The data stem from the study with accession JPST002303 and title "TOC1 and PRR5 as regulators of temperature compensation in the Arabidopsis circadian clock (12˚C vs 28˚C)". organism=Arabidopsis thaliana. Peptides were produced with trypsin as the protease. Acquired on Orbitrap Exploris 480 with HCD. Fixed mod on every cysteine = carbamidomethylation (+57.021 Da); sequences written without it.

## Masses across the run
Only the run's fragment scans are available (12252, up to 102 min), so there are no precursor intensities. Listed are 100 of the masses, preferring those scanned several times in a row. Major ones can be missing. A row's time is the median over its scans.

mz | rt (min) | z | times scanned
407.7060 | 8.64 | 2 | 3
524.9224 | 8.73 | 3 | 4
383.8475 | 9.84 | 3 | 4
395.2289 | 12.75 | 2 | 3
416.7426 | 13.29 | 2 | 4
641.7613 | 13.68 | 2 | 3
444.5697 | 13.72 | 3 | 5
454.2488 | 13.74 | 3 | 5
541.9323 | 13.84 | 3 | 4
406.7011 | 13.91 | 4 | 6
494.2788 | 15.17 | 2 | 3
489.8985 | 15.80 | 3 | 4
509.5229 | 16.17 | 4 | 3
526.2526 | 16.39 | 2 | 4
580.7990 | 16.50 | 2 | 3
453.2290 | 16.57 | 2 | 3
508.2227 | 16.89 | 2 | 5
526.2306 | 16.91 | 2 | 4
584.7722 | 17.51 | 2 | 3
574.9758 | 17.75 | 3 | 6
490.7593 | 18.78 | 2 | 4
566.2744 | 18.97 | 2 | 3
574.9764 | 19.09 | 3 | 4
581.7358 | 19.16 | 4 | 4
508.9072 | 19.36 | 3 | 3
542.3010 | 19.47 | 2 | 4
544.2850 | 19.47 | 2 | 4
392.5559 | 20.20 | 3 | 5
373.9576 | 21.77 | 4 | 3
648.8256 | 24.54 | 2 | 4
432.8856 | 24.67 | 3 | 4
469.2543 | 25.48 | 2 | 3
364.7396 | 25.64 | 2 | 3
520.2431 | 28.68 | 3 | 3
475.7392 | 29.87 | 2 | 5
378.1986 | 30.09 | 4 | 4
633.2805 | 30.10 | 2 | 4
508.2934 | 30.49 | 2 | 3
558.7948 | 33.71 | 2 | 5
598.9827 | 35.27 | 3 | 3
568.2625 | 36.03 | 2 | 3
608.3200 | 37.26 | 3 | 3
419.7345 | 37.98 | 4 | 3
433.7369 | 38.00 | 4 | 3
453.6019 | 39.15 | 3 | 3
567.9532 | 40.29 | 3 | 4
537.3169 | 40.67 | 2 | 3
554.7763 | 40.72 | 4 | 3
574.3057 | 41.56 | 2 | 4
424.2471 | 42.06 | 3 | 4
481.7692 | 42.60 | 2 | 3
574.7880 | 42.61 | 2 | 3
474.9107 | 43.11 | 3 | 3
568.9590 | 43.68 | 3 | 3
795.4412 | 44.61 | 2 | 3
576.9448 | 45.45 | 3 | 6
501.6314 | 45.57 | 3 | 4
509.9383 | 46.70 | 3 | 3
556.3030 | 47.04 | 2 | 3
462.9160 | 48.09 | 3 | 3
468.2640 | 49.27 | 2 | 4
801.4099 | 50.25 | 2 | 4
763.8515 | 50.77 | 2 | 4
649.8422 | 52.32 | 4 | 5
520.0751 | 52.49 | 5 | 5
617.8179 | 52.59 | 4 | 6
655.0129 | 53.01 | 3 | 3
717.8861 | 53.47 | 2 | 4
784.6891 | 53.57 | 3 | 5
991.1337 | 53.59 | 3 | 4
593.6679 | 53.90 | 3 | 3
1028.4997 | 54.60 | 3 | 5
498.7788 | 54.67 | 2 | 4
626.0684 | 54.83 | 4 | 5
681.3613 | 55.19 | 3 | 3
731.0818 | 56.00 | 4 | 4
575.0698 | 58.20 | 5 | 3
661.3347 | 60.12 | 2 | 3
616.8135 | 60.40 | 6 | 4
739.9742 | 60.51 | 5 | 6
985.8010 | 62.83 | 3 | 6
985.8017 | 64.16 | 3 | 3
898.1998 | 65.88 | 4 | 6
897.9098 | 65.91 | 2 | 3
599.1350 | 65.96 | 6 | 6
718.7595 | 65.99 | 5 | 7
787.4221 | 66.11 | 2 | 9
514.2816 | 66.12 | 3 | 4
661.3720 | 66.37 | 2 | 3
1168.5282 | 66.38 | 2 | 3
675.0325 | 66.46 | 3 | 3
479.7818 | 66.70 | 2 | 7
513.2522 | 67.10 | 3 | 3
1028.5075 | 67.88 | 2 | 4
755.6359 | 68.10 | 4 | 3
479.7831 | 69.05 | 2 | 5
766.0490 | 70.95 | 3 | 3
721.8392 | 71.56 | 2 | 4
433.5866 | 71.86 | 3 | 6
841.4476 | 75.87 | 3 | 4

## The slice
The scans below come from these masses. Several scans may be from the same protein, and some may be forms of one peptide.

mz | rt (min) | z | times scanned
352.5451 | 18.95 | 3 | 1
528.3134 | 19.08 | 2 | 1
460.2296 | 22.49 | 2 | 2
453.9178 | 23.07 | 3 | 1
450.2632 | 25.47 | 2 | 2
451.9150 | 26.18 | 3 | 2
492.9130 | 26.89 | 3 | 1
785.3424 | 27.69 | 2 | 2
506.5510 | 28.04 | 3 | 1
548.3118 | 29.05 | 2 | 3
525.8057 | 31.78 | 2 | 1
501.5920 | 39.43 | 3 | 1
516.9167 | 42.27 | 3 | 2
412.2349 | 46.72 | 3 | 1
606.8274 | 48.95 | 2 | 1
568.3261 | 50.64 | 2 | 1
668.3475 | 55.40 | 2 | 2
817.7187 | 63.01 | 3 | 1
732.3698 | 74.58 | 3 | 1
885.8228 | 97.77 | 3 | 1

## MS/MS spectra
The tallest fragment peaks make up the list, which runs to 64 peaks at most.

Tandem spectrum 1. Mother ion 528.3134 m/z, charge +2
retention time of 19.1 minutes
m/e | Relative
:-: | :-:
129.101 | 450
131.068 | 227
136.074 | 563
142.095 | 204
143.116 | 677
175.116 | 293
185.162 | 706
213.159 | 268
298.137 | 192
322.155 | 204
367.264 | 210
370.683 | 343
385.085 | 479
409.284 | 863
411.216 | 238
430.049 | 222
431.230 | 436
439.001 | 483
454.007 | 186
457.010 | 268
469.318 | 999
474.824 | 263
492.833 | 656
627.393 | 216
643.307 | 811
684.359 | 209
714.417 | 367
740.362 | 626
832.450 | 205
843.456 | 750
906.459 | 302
Matched peaks: 175.116 [y(1)], 185.162 [a(2)], 213.159 [b(2)], 411.216 [b(4)-18], 627.393 [y(6)], 714.417 [y(7)], 843.456 [y(8)]
Likeliest peptide: VLESVPGAKR
Estimated confidence: strong
Protein: Adagio protein 2 (ADO2, Q8W420)

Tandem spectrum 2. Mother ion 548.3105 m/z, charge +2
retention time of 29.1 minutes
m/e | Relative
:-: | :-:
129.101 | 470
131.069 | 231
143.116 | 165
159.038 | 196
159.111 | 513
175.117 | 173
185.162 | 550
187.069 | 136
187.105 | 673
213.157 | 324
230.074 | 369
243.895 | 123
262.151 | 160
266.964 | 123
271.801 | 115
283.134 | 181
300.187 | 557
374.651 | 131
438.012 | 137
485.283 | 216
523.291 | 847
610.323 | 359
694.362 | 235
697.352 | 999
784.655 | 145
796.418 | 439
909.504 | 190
Matched peaks: 159.111 [a(2)], 175.117 [y(1)], 185.162 [internal-VL-28], 187.105 [b(2)], 213.157 [internal-VL], 262.151 [y(5)(2+)], 300.187 [b(3)], 523.291 [y(5)], 610.323 [y(6)], 697.352 [y(7)], 796.418 [y(8)], 909.504 [y(9)]
Likeliest peptide: SVLVSSPPPGR
Estimated confidence: very strong
Protein: Adagio protein 2 (ADO2, Q8W420)

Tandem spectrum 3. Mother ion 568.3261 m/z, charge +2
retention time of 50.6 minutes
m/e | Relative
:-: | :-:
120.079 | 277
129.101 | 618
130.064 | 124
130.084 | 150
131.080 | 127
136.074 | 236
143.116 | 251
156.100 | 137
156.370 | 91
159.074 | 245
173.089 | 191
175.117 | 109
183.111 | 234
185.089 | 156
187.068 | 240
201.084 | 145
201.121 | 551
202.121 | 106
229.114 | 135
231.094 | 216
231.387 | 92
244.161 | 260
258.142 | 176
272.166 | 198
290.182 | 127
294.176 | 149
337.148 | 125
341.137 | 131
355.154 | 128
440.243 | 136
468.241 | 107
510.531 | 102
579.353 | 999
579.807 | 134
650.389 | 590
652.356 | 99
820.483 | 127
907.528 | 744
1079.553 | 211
Matched peaks: 175.117 [y(1)], 201.121 [a(2)], 229.114 [b(2)], 258.142 [internal-SGL], 272.166 [y(2)], 290.182 [y(5)(2+)], 355.154 [b(4)-18], 468.241 [b(5)-18], 579.353 [y(5)], 650.389 [y(6)], 820.483 [y(8)], 907.528 [y(9)]
Likeliest peptide: EVSGLAPPIPR
Estimated confidence: strong
Protein: Adagio protein 2 (ADO2, Q8W420)

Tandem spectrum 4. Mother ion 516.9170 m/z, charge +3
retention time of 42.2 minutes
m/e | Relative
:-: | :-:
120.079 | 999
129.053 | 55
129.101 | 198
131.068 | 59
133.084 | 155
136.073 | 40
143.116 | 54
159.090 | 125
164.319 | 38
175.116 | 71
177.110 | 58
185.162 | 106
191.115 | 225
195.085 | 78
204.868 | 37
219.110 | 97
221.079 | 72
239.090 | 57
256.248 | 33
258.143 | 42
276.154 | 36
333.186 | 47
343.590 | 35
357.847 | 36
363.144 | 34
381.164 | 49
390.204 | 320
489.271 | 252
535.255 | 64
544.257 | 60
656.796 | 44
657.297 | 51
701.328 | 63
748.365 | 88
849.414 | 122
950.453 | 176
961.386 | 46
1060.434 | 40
Matched peaks: 120.079 [immonium F], 159.090 [immonium W], 175.116 [y(1)], 191.115 [a(2)], 195.085 [internal-GH], 219.110 [b(2)], 333.186 [y(3)], 381.164 [internal-WGH], 390.204 [y(4)], 489.271 [y(5)], 535.255 [y(10)-18(2+)], 544.257 [y(10)(2+)], 657.297 [y(12)-17(2+)], 701.328 [y(13)(2+)], 748.365 [y(7)], 849.414 [y(8)], 950.453 [y(9)], 961.386 [b(8)]
Likeliest peptide: FAWGHTTCVVGGTR
Estimated confidence: very strong
Protein: Adagio protein 2 (ADO2, Q8W420)

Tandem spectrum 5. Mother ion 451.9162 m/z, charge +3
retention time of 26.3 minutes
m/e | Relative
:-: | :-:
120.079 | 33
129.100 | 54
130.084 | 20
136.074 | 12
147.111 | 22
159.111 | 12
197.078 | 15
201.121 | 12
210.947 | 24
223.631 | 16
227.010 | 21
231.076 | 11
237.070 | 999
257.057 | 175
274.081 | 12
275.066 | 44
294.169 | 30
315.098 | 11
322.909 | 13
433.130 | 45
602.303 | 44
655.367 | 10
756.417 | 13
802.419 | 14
Matched peaks: 130.084 [y(1)-17], 147.111 [y(1)], 159.111 [y(3)(2+)], 201.121 [y(2)-17], 294.169 [b(2)]
Likeliest peptide: RHPMVDSTIVAK
Estimated confidence: strong
Protein: Adagio protein 2 (ADO2, Q8W420)

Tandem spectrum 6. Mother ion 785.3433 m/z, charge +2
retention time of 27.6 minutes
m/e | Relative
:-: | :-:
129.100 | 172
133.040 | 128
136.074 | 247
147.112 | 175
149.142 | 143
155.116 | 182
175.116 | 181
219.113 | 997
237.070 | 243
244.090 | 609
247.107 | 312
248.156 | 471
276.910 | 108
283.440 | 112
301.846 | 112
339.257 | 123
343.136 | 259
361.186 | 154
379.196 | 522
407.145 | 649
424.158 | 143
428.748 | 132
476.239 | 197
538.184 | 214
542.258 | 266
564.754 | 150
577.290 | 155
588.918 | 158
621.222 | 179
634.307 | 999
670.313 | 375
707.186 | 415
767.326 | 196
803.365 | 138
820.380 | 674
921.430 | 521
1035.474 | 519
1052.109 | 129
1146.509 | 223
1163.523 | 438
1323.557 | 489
Matched peaks: 133.040 [immonium C(cam)], 175.116 [y(1)], 219.113 [a(2)], 247.107 [b(2)], 343.136 [b(3)-64], 476.239 [y(4)], 577.290 [y(5)], 634.307 [y(6)], 803.365 [y(7)-17], 820.380 [y(7)], 921.430 [y(8)], 1035.474 [y(9)], 1146.509 [y(10)-17], 1163.523 [y(10)], 1323.557 [y(11)]
Likeliest peptide: M[Oxidation]VCQNTWGTEATR
Estimated confidence: very strong
Protein: Adagio protein 2 (ADO2, Q8W420)

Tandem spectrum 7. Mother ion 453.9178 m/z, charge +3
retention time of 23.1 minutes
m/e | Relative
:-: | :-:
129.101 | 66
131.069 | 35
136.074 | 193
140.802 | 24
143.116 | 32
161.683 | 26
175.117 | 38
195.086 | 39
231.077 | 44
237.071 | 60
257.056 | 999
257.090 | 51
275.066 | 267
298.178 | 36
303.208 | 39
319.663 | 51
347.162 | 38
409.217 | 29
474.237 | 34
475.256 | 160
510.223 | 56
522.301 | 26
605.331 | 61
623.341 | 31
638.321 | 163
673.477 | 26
Matched peaks: 129.101 [y(1)-18], 136.074 [immonium Y], 143.116 [a(2)], 303.208 [y(2)], 319.663 [y(5)(2+)], 409.217 [b(4)], 475.256 [y(4)], 522.301 [b(5)], 605.331 [b(6)-18], 623.341 [b(6)], 638.321 [y(5)]
Likeliest peptide: LGHTLTVYGDRK
Estimated confidence: strong
Protein: Adagio protein 2 (ADO2, Q8W420)

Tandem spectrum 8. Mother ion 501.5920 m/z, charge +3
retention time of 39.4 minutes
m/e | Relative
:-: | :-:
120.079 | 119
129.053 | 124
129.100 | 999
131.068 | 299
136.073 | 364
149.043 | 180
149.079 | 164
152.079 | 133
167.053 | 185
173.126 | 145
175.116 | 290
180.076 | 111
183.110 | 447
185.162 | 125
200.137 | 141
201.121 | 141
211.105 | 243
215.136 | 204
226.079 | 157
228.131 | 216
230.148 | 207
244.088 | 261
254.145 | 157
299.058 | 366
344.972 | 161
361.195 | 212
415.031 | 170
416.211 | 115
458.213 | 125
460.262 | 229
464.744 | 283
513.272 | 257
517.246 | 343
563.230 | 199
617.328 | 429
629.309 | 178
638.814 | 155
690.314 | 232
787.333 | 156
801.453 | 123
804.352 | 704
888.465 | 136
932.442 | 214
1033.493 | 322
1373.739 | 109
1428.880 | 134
Matched peaks: 175.116 [y(1)], 200.137 [a(2)], 211.105 [b(2)-17], 228.131 [b(2)], 361.195 [y(2)], 458.213 [y(7)-17(2+)], 460.262 [y(3)], 464.744 [b(8)(2+)], 517.246 [y(8)(2+)], 629.309 [y(10)-18(2+)], 690.314 [y(5)], 787.333 [y(6)-17], 804.352 [y(6)], 932.442 [y(7)], 1033.493 [y(8)]
Likeliest peptide: LNELTKNDDVWR
Estimated confidence: very strong
Protein: Adagio protein 2 (ADO2, Q8W420)

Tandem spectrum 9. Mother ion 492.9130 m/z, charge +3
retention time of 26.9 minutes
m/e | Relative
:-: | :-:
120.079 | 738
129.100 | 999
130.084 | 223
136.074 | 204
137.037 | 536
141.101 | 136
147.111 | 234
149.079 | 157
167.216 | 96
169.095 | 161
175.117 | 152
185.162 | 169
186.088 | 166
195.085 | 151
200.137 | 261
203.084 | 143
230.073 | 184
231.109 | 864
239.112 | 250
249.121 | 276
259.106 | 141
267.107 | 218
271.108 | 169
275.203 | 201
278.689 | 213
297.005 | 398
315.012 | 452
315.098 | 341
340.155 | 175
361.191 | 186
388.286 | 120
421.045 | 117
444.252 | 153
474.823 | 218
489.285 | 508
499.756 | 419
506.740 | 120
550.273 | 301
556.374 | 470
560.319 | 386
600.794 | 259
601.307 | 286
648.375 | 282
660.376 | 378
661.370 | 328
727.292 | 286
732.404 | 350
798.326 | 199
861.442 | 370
Matched peaks: 120.079 [immonium F], 129.100 [y(1)-18], 130.084 [y(1)-17], 147.111 [y(1)], 249.121 [a(2)], 259.106 [b(2)-18], 340.155 [internal-TTH], 489.285 [y(3)], 499.756 [y(8)(2+)], 550.273 [y(9)(2+)], 560.319 [y(4)], 600.794 [y(10)(2+)], 661.370 [y(5)], 727.292 [b(6)-18], 732.404 [y(6)], 798.326 [b(7)-18], 861.442 [y(7)]
Likeliest peptide: EFTTHEATAWRK
Estimated confidence: very strong
Protein: Adagio protein 2 (ADO2, Q8W420)

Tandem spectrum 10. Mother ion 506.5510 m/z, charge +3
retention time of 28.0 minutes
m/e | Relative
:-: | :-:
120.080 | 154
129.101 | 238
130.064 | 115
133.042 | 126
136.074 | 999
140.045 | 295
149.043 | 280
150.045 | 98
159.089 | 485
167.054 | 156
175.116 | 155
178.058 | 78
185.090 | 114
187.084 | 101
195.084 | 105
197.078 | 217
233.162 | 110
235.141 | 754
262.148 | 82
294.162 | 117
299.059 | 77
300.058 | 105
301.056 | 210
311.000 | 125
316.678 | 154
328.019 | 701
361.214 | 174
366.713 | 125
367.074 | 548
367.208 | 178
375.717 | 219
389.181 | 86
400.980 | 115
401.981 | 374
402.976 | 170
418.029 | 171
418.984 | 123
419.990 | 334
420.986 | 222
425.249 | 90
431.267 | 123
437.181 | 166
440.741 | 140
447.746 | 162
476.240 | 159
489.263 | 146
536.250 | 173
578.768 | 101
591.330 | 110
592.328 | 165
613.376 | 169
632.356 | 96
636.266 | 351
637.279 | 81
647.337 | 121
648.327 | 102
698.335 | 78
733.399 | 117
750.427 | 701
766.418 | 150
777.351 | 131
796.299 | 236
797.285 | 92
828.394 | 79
Matched peaks: 133.042 [immonium C(cam)], 159.089 [immonium W], 175.116 [y(1)], 195.084 [b(2)], 262.148 [y(2)], 361.214 [y(3)], 437.181 [b(5)], 476.240 [y(4)], 536.250 [b(6)], 636.266 [y(5)], 796.299 [y(6)]
Likeliest peptide: GHNGAVWCCDVSR
Estimated confidence: very strong
Protein: Eukaryotic translation initiation factor 3 subunit I (TIF3I1, Q38884)

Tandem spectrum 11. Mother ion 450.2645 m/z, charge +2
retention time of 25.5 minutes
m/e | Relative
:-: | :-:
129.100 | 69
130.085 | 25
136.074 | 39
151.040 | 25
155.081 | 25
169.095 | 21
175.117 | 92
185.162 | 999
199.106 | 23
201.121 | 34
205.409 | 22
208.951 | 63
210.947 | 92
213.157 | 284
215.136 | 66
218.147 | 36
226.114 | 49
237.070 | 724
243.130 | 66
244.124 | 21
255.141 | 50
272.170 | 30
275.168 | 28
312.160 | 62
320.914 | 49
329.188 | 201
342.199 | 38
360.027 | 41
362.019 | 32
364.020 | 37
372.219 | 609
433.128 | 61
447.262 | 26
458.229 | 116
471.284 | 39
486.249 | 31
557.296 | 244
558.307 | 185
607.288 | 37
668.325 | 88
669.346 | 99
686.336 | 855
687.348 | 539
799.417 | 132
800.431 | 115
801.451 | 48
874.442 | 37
Matched peaks: 129.100 [y(1)-18], 130.085 [y(1)-17], 185.162 [a(2)], 201.121 [y(2)-17], 213.157 [b(2)], 218.147 [y(2)], 226.114 [internal-PGA], 275.168 [y(3)], 342.199 [b(3)], 372.219 [y(4)], 471.284 [y(5)], 669.346 [y(7)-18], 800.431 [y(8)]
Likeliest peptide: VLESVPGAK
Estimated confidence: very strong
Protein: Adagio protein 2 (ADO2, Q8W420)

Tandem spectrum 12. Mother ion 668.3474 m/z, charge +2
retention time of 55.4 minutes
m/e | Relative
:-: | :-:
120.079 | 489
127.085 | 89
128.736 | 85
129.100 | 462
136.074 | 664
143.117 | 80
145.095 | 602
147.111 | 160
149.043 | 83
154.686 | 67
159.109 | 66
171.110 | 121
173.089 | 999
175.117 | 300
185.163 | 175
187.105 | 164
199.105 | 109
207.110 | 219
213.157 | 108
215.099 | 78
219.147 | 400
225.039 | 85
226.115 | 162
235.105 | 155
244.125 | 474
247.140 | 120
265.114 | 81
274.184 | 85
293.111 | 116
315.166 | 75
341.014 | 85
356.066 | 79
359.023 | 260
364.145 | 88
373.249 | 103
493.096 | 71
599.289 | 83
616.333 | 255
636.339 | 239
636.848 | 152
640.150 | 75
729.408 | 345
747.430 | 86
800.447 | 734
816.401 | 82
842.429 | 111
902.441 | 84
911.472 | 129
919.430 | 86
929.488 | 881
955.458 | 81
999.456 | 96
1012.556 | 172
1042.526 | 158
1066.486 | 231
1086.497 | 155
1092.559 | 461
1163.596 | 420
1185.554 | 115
Matched peaks: 136.074 [immonium Y], 145.095 [a(2)], 173.089 [b(2)], 175.117 [y(1)], 207.110 [internal-AY-28], 226.115 [b(3)-18], 235.105 [internal-AY], 244.125 [b(3)], 265.114 [internal-YE-28], 274.184 [y(2)], 293.111 [internal-YE], 364.145 [internal-AYE], 373.249 [y(3)], 616.333 [y(5)], 729.408 [y(6)], 800.447 [y(7)], 911.472 [y(8)-18], 929.488 [y(8)], 1092.559 [y(9)], 1163.596 [y(10)]
Likeliest peptide: TAAYEALNEVVR
Estimated confidence: very strong
Protein: Importin subunit beta-1 (KPNB1, Q9FJD4)

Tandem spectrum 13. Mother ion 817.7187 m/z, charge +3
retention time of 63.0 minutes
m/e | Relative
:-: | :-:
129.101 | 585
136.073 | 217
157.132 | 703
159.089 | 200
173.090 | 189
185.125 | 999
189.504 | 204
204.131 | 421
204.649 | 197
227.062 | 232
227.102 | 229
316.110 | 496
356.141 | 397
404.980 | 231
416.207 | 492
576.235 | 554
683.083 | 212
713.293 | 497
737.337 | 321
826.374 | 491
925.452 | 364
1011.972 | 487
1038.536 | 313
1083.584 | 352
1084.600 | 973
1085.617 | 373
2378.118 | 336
Matched peaks: 129.101 [y(1)-18], 157.132 [a(2)], 185.125 [b(2)], 204.131 [y(2)], 316.110 [internal-AED], 356.141 [internal-PEE], 416.207 [y(4)], 576.235 [y(5)], 713.293 [y(6)], 826.374 [y(7)], 925.452 [y(8)], 1011.972 [y(18)(2+)], 1038.536 [y(9)]
Likeliest peptide: IAEDPEEQDAESVLVLHCPDGK
Estimated confidence: strong
Protein: Eukaryotic translation initiation factor 3 subunit I (TIF3I1, Q38884)

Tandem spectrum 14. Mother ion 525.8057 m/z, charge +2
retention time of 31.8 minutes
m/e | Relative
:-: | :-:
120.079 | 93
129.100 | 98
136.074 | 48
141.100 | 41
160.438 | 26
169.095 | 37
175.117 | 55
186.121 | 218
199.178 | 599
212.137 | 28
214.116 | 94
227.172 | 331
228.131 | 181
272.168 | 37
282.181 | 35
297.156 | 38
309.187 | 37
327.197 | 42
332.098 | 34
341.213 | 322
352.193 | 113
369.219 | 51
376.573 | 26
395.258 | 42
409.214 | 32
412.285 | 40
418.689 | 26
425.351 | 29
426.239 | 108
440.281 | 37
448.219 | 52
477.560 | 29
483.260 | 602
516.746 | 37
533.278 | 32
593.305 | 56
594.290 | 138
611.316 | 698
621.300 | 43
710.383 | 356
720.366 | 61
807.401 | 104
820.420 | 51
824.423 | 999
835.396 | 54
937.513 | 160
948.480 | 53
Matched peaks: 175.117 [y(1)], 186.121 [internal-NV-28], 199.178 [a(2)], 214.116 [internal-NV], 227.172 [b(2)], 228.131 [internal-LN], 272.168 [y(2)], 327.197 [internal-LNV], 341.213 [b(3)], 352.193 [y(3)-17], 369.219 [y(3)], 409.214 [y(4)-17], 412.285 [a(4)], 426.239 [y(4)], 440.281 [b(4)], 483.260 [y(5)], 594.290 [y(6)-17], 611.316 [y(6)], 710.383 [y(7)], 807.401 [y(8)-17], 824.423 [y(8)], 937.513 [y(9)]
Likeliest peptide: ILNVQGGPPR
Estimated confidence: very strong
Protein: Adagio protein 2 (ADO2, Q8W420)

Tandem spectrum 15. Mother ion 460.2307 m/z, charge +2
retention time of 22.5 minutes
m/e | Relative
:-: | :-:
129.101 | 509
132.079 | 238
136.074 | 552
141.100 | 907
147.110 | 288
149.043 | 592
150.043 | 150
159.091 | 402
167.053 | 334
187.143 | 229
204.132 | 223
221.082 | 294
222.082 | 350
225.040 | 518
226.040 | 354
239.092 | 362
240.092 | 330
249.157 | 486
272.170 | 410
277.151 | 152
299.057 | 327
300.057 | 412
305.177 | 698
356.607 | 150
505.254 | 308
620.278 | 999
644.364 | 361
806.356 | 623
Matched peaks: 129.101 [y(1)-18], 147.110 [y(1)], 159.091 [immonium W], 204.132 [y(2)], 272.170 [a(2)], 305.177 [y(3)], 505.254 [y(5)], 620.278 [y(6)], 806.356 [y(7)]
Likeliest peptide: IWDAETGK
Estimated confidence: very strong
Protein: Eukaryotic translation initiation factor 3 subunit I (TIF3I1, Q38884)

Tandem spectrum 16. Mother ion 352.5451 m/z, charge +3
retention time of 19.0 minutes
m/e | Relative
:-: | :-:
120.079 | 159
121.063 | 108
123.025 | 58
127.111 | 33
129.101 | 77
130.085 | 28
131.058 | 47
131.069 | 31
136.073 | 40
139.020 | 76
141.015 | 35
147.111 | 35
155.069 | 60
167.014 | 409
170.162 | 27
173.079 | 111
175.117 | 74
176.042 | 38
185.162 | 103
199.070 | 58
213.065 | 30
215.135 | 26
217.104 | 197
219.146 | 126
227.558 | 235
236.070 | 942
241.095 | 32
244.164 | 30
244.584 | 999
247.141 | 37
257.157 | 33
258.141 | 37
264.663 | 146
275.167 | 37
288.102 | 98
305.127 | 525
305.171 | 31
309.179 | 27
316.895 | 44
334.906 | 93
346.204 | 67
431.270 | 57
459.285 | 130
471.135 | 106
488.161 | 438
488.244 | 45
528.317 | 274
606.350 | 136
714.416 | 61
Matched peaks: 175.117 [y(1)], 185.162 [a(2)], 264.663 [y(5)(2+)], 431.270 [y(4)], 528.317 [y(5)], 714.416 [y(7)]
Likeliest peptide: VLESVPGAKR
Estimated confidence: strong
Protein: Adagio protein 2 (ADO2, Q8W420)

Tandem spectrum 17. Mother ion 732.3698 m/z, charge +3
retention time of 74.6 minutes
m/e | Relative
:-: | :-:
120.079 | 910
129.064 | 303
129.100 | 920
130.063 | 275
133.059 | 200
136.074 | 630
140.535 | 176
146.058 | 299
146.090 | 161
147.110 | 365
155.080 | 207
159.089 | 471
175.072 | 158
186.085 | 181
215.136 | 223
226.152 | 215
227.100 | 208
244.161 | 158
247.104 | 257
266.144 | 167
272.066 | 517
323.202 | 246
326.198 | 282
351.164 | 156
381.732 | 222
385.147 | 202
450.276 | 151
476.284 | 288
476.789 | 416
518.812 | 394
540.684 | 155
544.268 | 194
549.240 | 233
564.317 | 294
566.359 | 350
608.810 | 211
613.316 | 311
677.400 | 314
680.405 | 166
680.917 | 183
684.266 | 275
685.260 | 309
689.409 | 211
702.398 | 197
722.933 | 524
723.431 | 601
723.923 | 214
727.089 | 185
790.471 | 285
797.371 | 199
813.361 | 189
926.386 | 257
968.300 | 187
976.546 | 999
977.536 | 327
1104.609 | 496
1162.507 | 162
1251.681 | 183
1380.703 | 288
Matched peaks: 120.079 [immonium F], 129.100 [y(1)-18], 147.110 [y(1)], 272.066 [b(2)-17], 385.147 [b(3)-17], 450.276 [y(3)], 564.317 [y(4)], 677.400 [y(5)], 684.266 [b(6)-18], 685.260 [b(6)-17], 790.471 [y(6)], 926.386 [b(8)-18], 976.546 [y(8)], 1104.609 [y(9)], 1251.681 [y(10)], 1380.703 [y(11)]
Likeliest peptide: QCLENGIEFQGELLNFRK
Estimated confidence: strong
Protein: Adagio protein 2 (ADO2, Q8W420)

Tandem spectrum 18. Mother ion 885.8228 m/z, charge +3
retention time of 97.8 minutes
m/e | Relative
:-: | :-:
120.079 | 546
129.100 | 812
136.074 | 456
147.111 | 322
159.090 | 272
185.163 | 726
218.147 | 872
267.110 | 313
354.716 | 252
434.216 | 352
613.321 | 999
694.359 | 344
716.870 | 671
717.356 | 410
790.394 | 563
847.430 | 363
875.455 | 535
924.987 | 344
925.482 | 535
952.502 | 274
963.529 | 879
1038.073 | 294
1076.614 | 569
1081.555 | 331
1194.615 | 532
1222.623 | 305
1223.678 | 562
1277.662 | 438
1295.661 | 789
Matched peaks: 120.079 [immonium F], 129.100 [y(1)-18], 147.111 [y(1)], 185.163 [a(2)], 218.147 [y(2)], 354.716 [b(6)(2+)], 434.216 [y(4)], 694.359 [y(6)], 716.870 [b(12)(2+)], 790.394 [b(13)(2+)], 875.455 [b(15)(2+)], 924.987 [b(16)(2+)], 925.482 [b(16)(2+) M+1], 952.502 [b(8)], 963.529 [y(9)], 1038.073 [b(18)(2+)], 1076.614 [y(10)], 1081.555 [b(9)], 1194.615 [b(10)], 1223.678 [y(11)], 1277.662 [b(11)-18], 1295.661 [b(11)]
Likeliest peptide: LVPIREEDEITHFIGVLLFTDAK
Estimated confidence: strong
Protein: Adagio protein 2 (ADO2, Q8W420)

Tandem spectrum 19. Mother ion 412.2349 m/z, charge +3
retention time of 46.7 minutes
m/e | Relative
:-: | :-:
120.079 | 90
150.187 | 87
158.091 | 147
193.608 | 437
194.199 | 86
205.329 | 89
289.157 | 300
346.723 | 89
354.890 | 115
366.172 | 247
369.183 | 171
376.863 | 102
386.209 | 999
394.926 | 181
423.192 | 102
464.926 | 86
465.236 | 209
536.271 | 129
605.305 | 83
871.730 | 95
Matched peaks: 158.091 [y(1)-17], 193.608 [y(4)(2+)], 289.157 [y(3)], 366.172 [b(3)], 369.183 [y(4)-17], 386.209 [y(4)]
Likeliest peptide: LDHVAISLPGGR
Estimated confidence: strong
Protein: Adagio protein 2 (ADO2, Q8W420)

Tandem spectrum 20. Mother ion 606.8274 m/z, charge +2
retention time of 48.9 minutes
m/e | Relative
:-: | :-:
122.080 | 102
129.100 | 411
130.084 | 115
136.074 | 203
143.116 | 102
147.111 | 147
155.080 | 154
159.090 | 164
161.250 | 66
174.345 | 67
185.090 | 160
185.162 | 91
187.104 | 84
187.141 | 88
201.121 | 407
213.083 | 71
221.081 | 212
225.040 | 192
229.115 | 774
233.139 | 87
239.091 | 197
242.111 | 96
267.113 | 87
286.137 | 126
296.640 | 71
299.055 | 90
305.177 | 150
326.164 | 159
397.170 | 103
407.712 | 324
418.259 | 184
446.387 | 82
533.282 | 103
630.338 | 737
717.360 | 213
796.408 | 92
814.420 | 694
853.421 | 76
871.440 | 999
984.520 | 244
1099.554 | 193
Matched peaks: 129.100 [y(1)-18], 130.084 [y(1)-17], 147.111 [y(1)], 155.080 [internal-GP], 185.090 [internal-PS], 201.121 [a(2)], 213.083 [internal-PD], 229.115 [b(2)], 242.111 [internal-GPS], 286.137 [internal-DLG], 305.177 [y(3)], 326.164 [internal-PDL], 407.712 [y(8)(2+)], 418.259 [y(4)], 533.282 [y(5)], 630.338 [y(6)], 717.360 [y(7)], 796.408 [y(8)-18], 814.420 [y(8)], 853.421 [y(9)-18], 871.440 [y(9)], 984.520 [y(10)], 1099.554 [y(11)]
Likeliest peptide: IDLGPSPDLSAK
Estimated confidence: very strong
Protein: Adagio protein 2 (ADO2, Q8W420)

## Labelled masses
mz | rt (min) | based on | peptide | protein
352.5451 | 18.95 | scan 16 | VLESVPGAKR | ADO2
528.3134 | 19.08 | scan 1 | VLESVPGAKR | ADO2
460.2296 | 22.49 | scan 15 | IWDAETGK | TIF3I1
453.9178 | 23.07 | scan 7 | LGHTLTVYGDRK | ADO2
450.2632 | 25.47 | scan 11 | VLESVPGAK | ADO2
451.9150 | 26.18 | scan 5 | RHPMVDSTIVAK | ADO2
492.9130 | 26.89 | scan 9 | EFTTHEATAWRK | ADO2
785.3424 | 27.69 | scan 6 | M[Oxidation]VCQNTWGTEATR | ADO2
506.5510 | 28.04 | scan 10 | GHNGAVWCCDVSR | TIF3I1
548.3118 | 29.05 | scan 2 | SVLVSSPPPGR | ADO2
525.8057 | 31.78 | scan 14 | ILNVQGGPPR | ADO2
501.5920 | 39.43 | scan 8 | LNELTKNDDVWR | ADO2
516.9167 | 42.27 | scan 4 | FAWGHTTCVVGGTR | ADO2
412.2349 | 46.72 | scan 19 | LDHVAISLPGGR | ADO2
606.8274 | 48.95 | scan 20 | IDLGPSPDLSAK | ADO2
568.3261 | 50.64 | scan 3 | EVSGLAPPIPR | ADO2
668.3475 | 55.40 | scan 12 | TAAYEALNEVVR | KPNB1
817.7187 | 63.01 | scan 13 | IAEDPEEQDAESVLVLHCPDGK | TIF3I1
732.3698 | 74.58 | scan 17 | QCLENGIEFQGELLNFRK | ADO2
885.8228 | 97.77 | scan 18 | LVPIREEDEITHFIGVLLFTDAK | ADO2

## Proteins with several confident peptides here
- Scans 1, 2, 3, 4, 5, 6, 7, 8, 9, 11, 14, 16, 17, 18, 19 and 20: 15 peptides of Adagio protein 2 (ADO2, Q8W420). These scans cover residues 95-106, 109-126, 137-171, 229-263, 272-283, 336-346, 388-398, 452-463, 516-527 and 558-581 of its 611 residues.
- Scans 10, 13 and 15: 3 peptides of Eukaryotic translation initiation factor 3 subunit I (TIF3I1, Q38884). These scans cover residues 50-62, 127-148 and 174-181 of its 328 residues.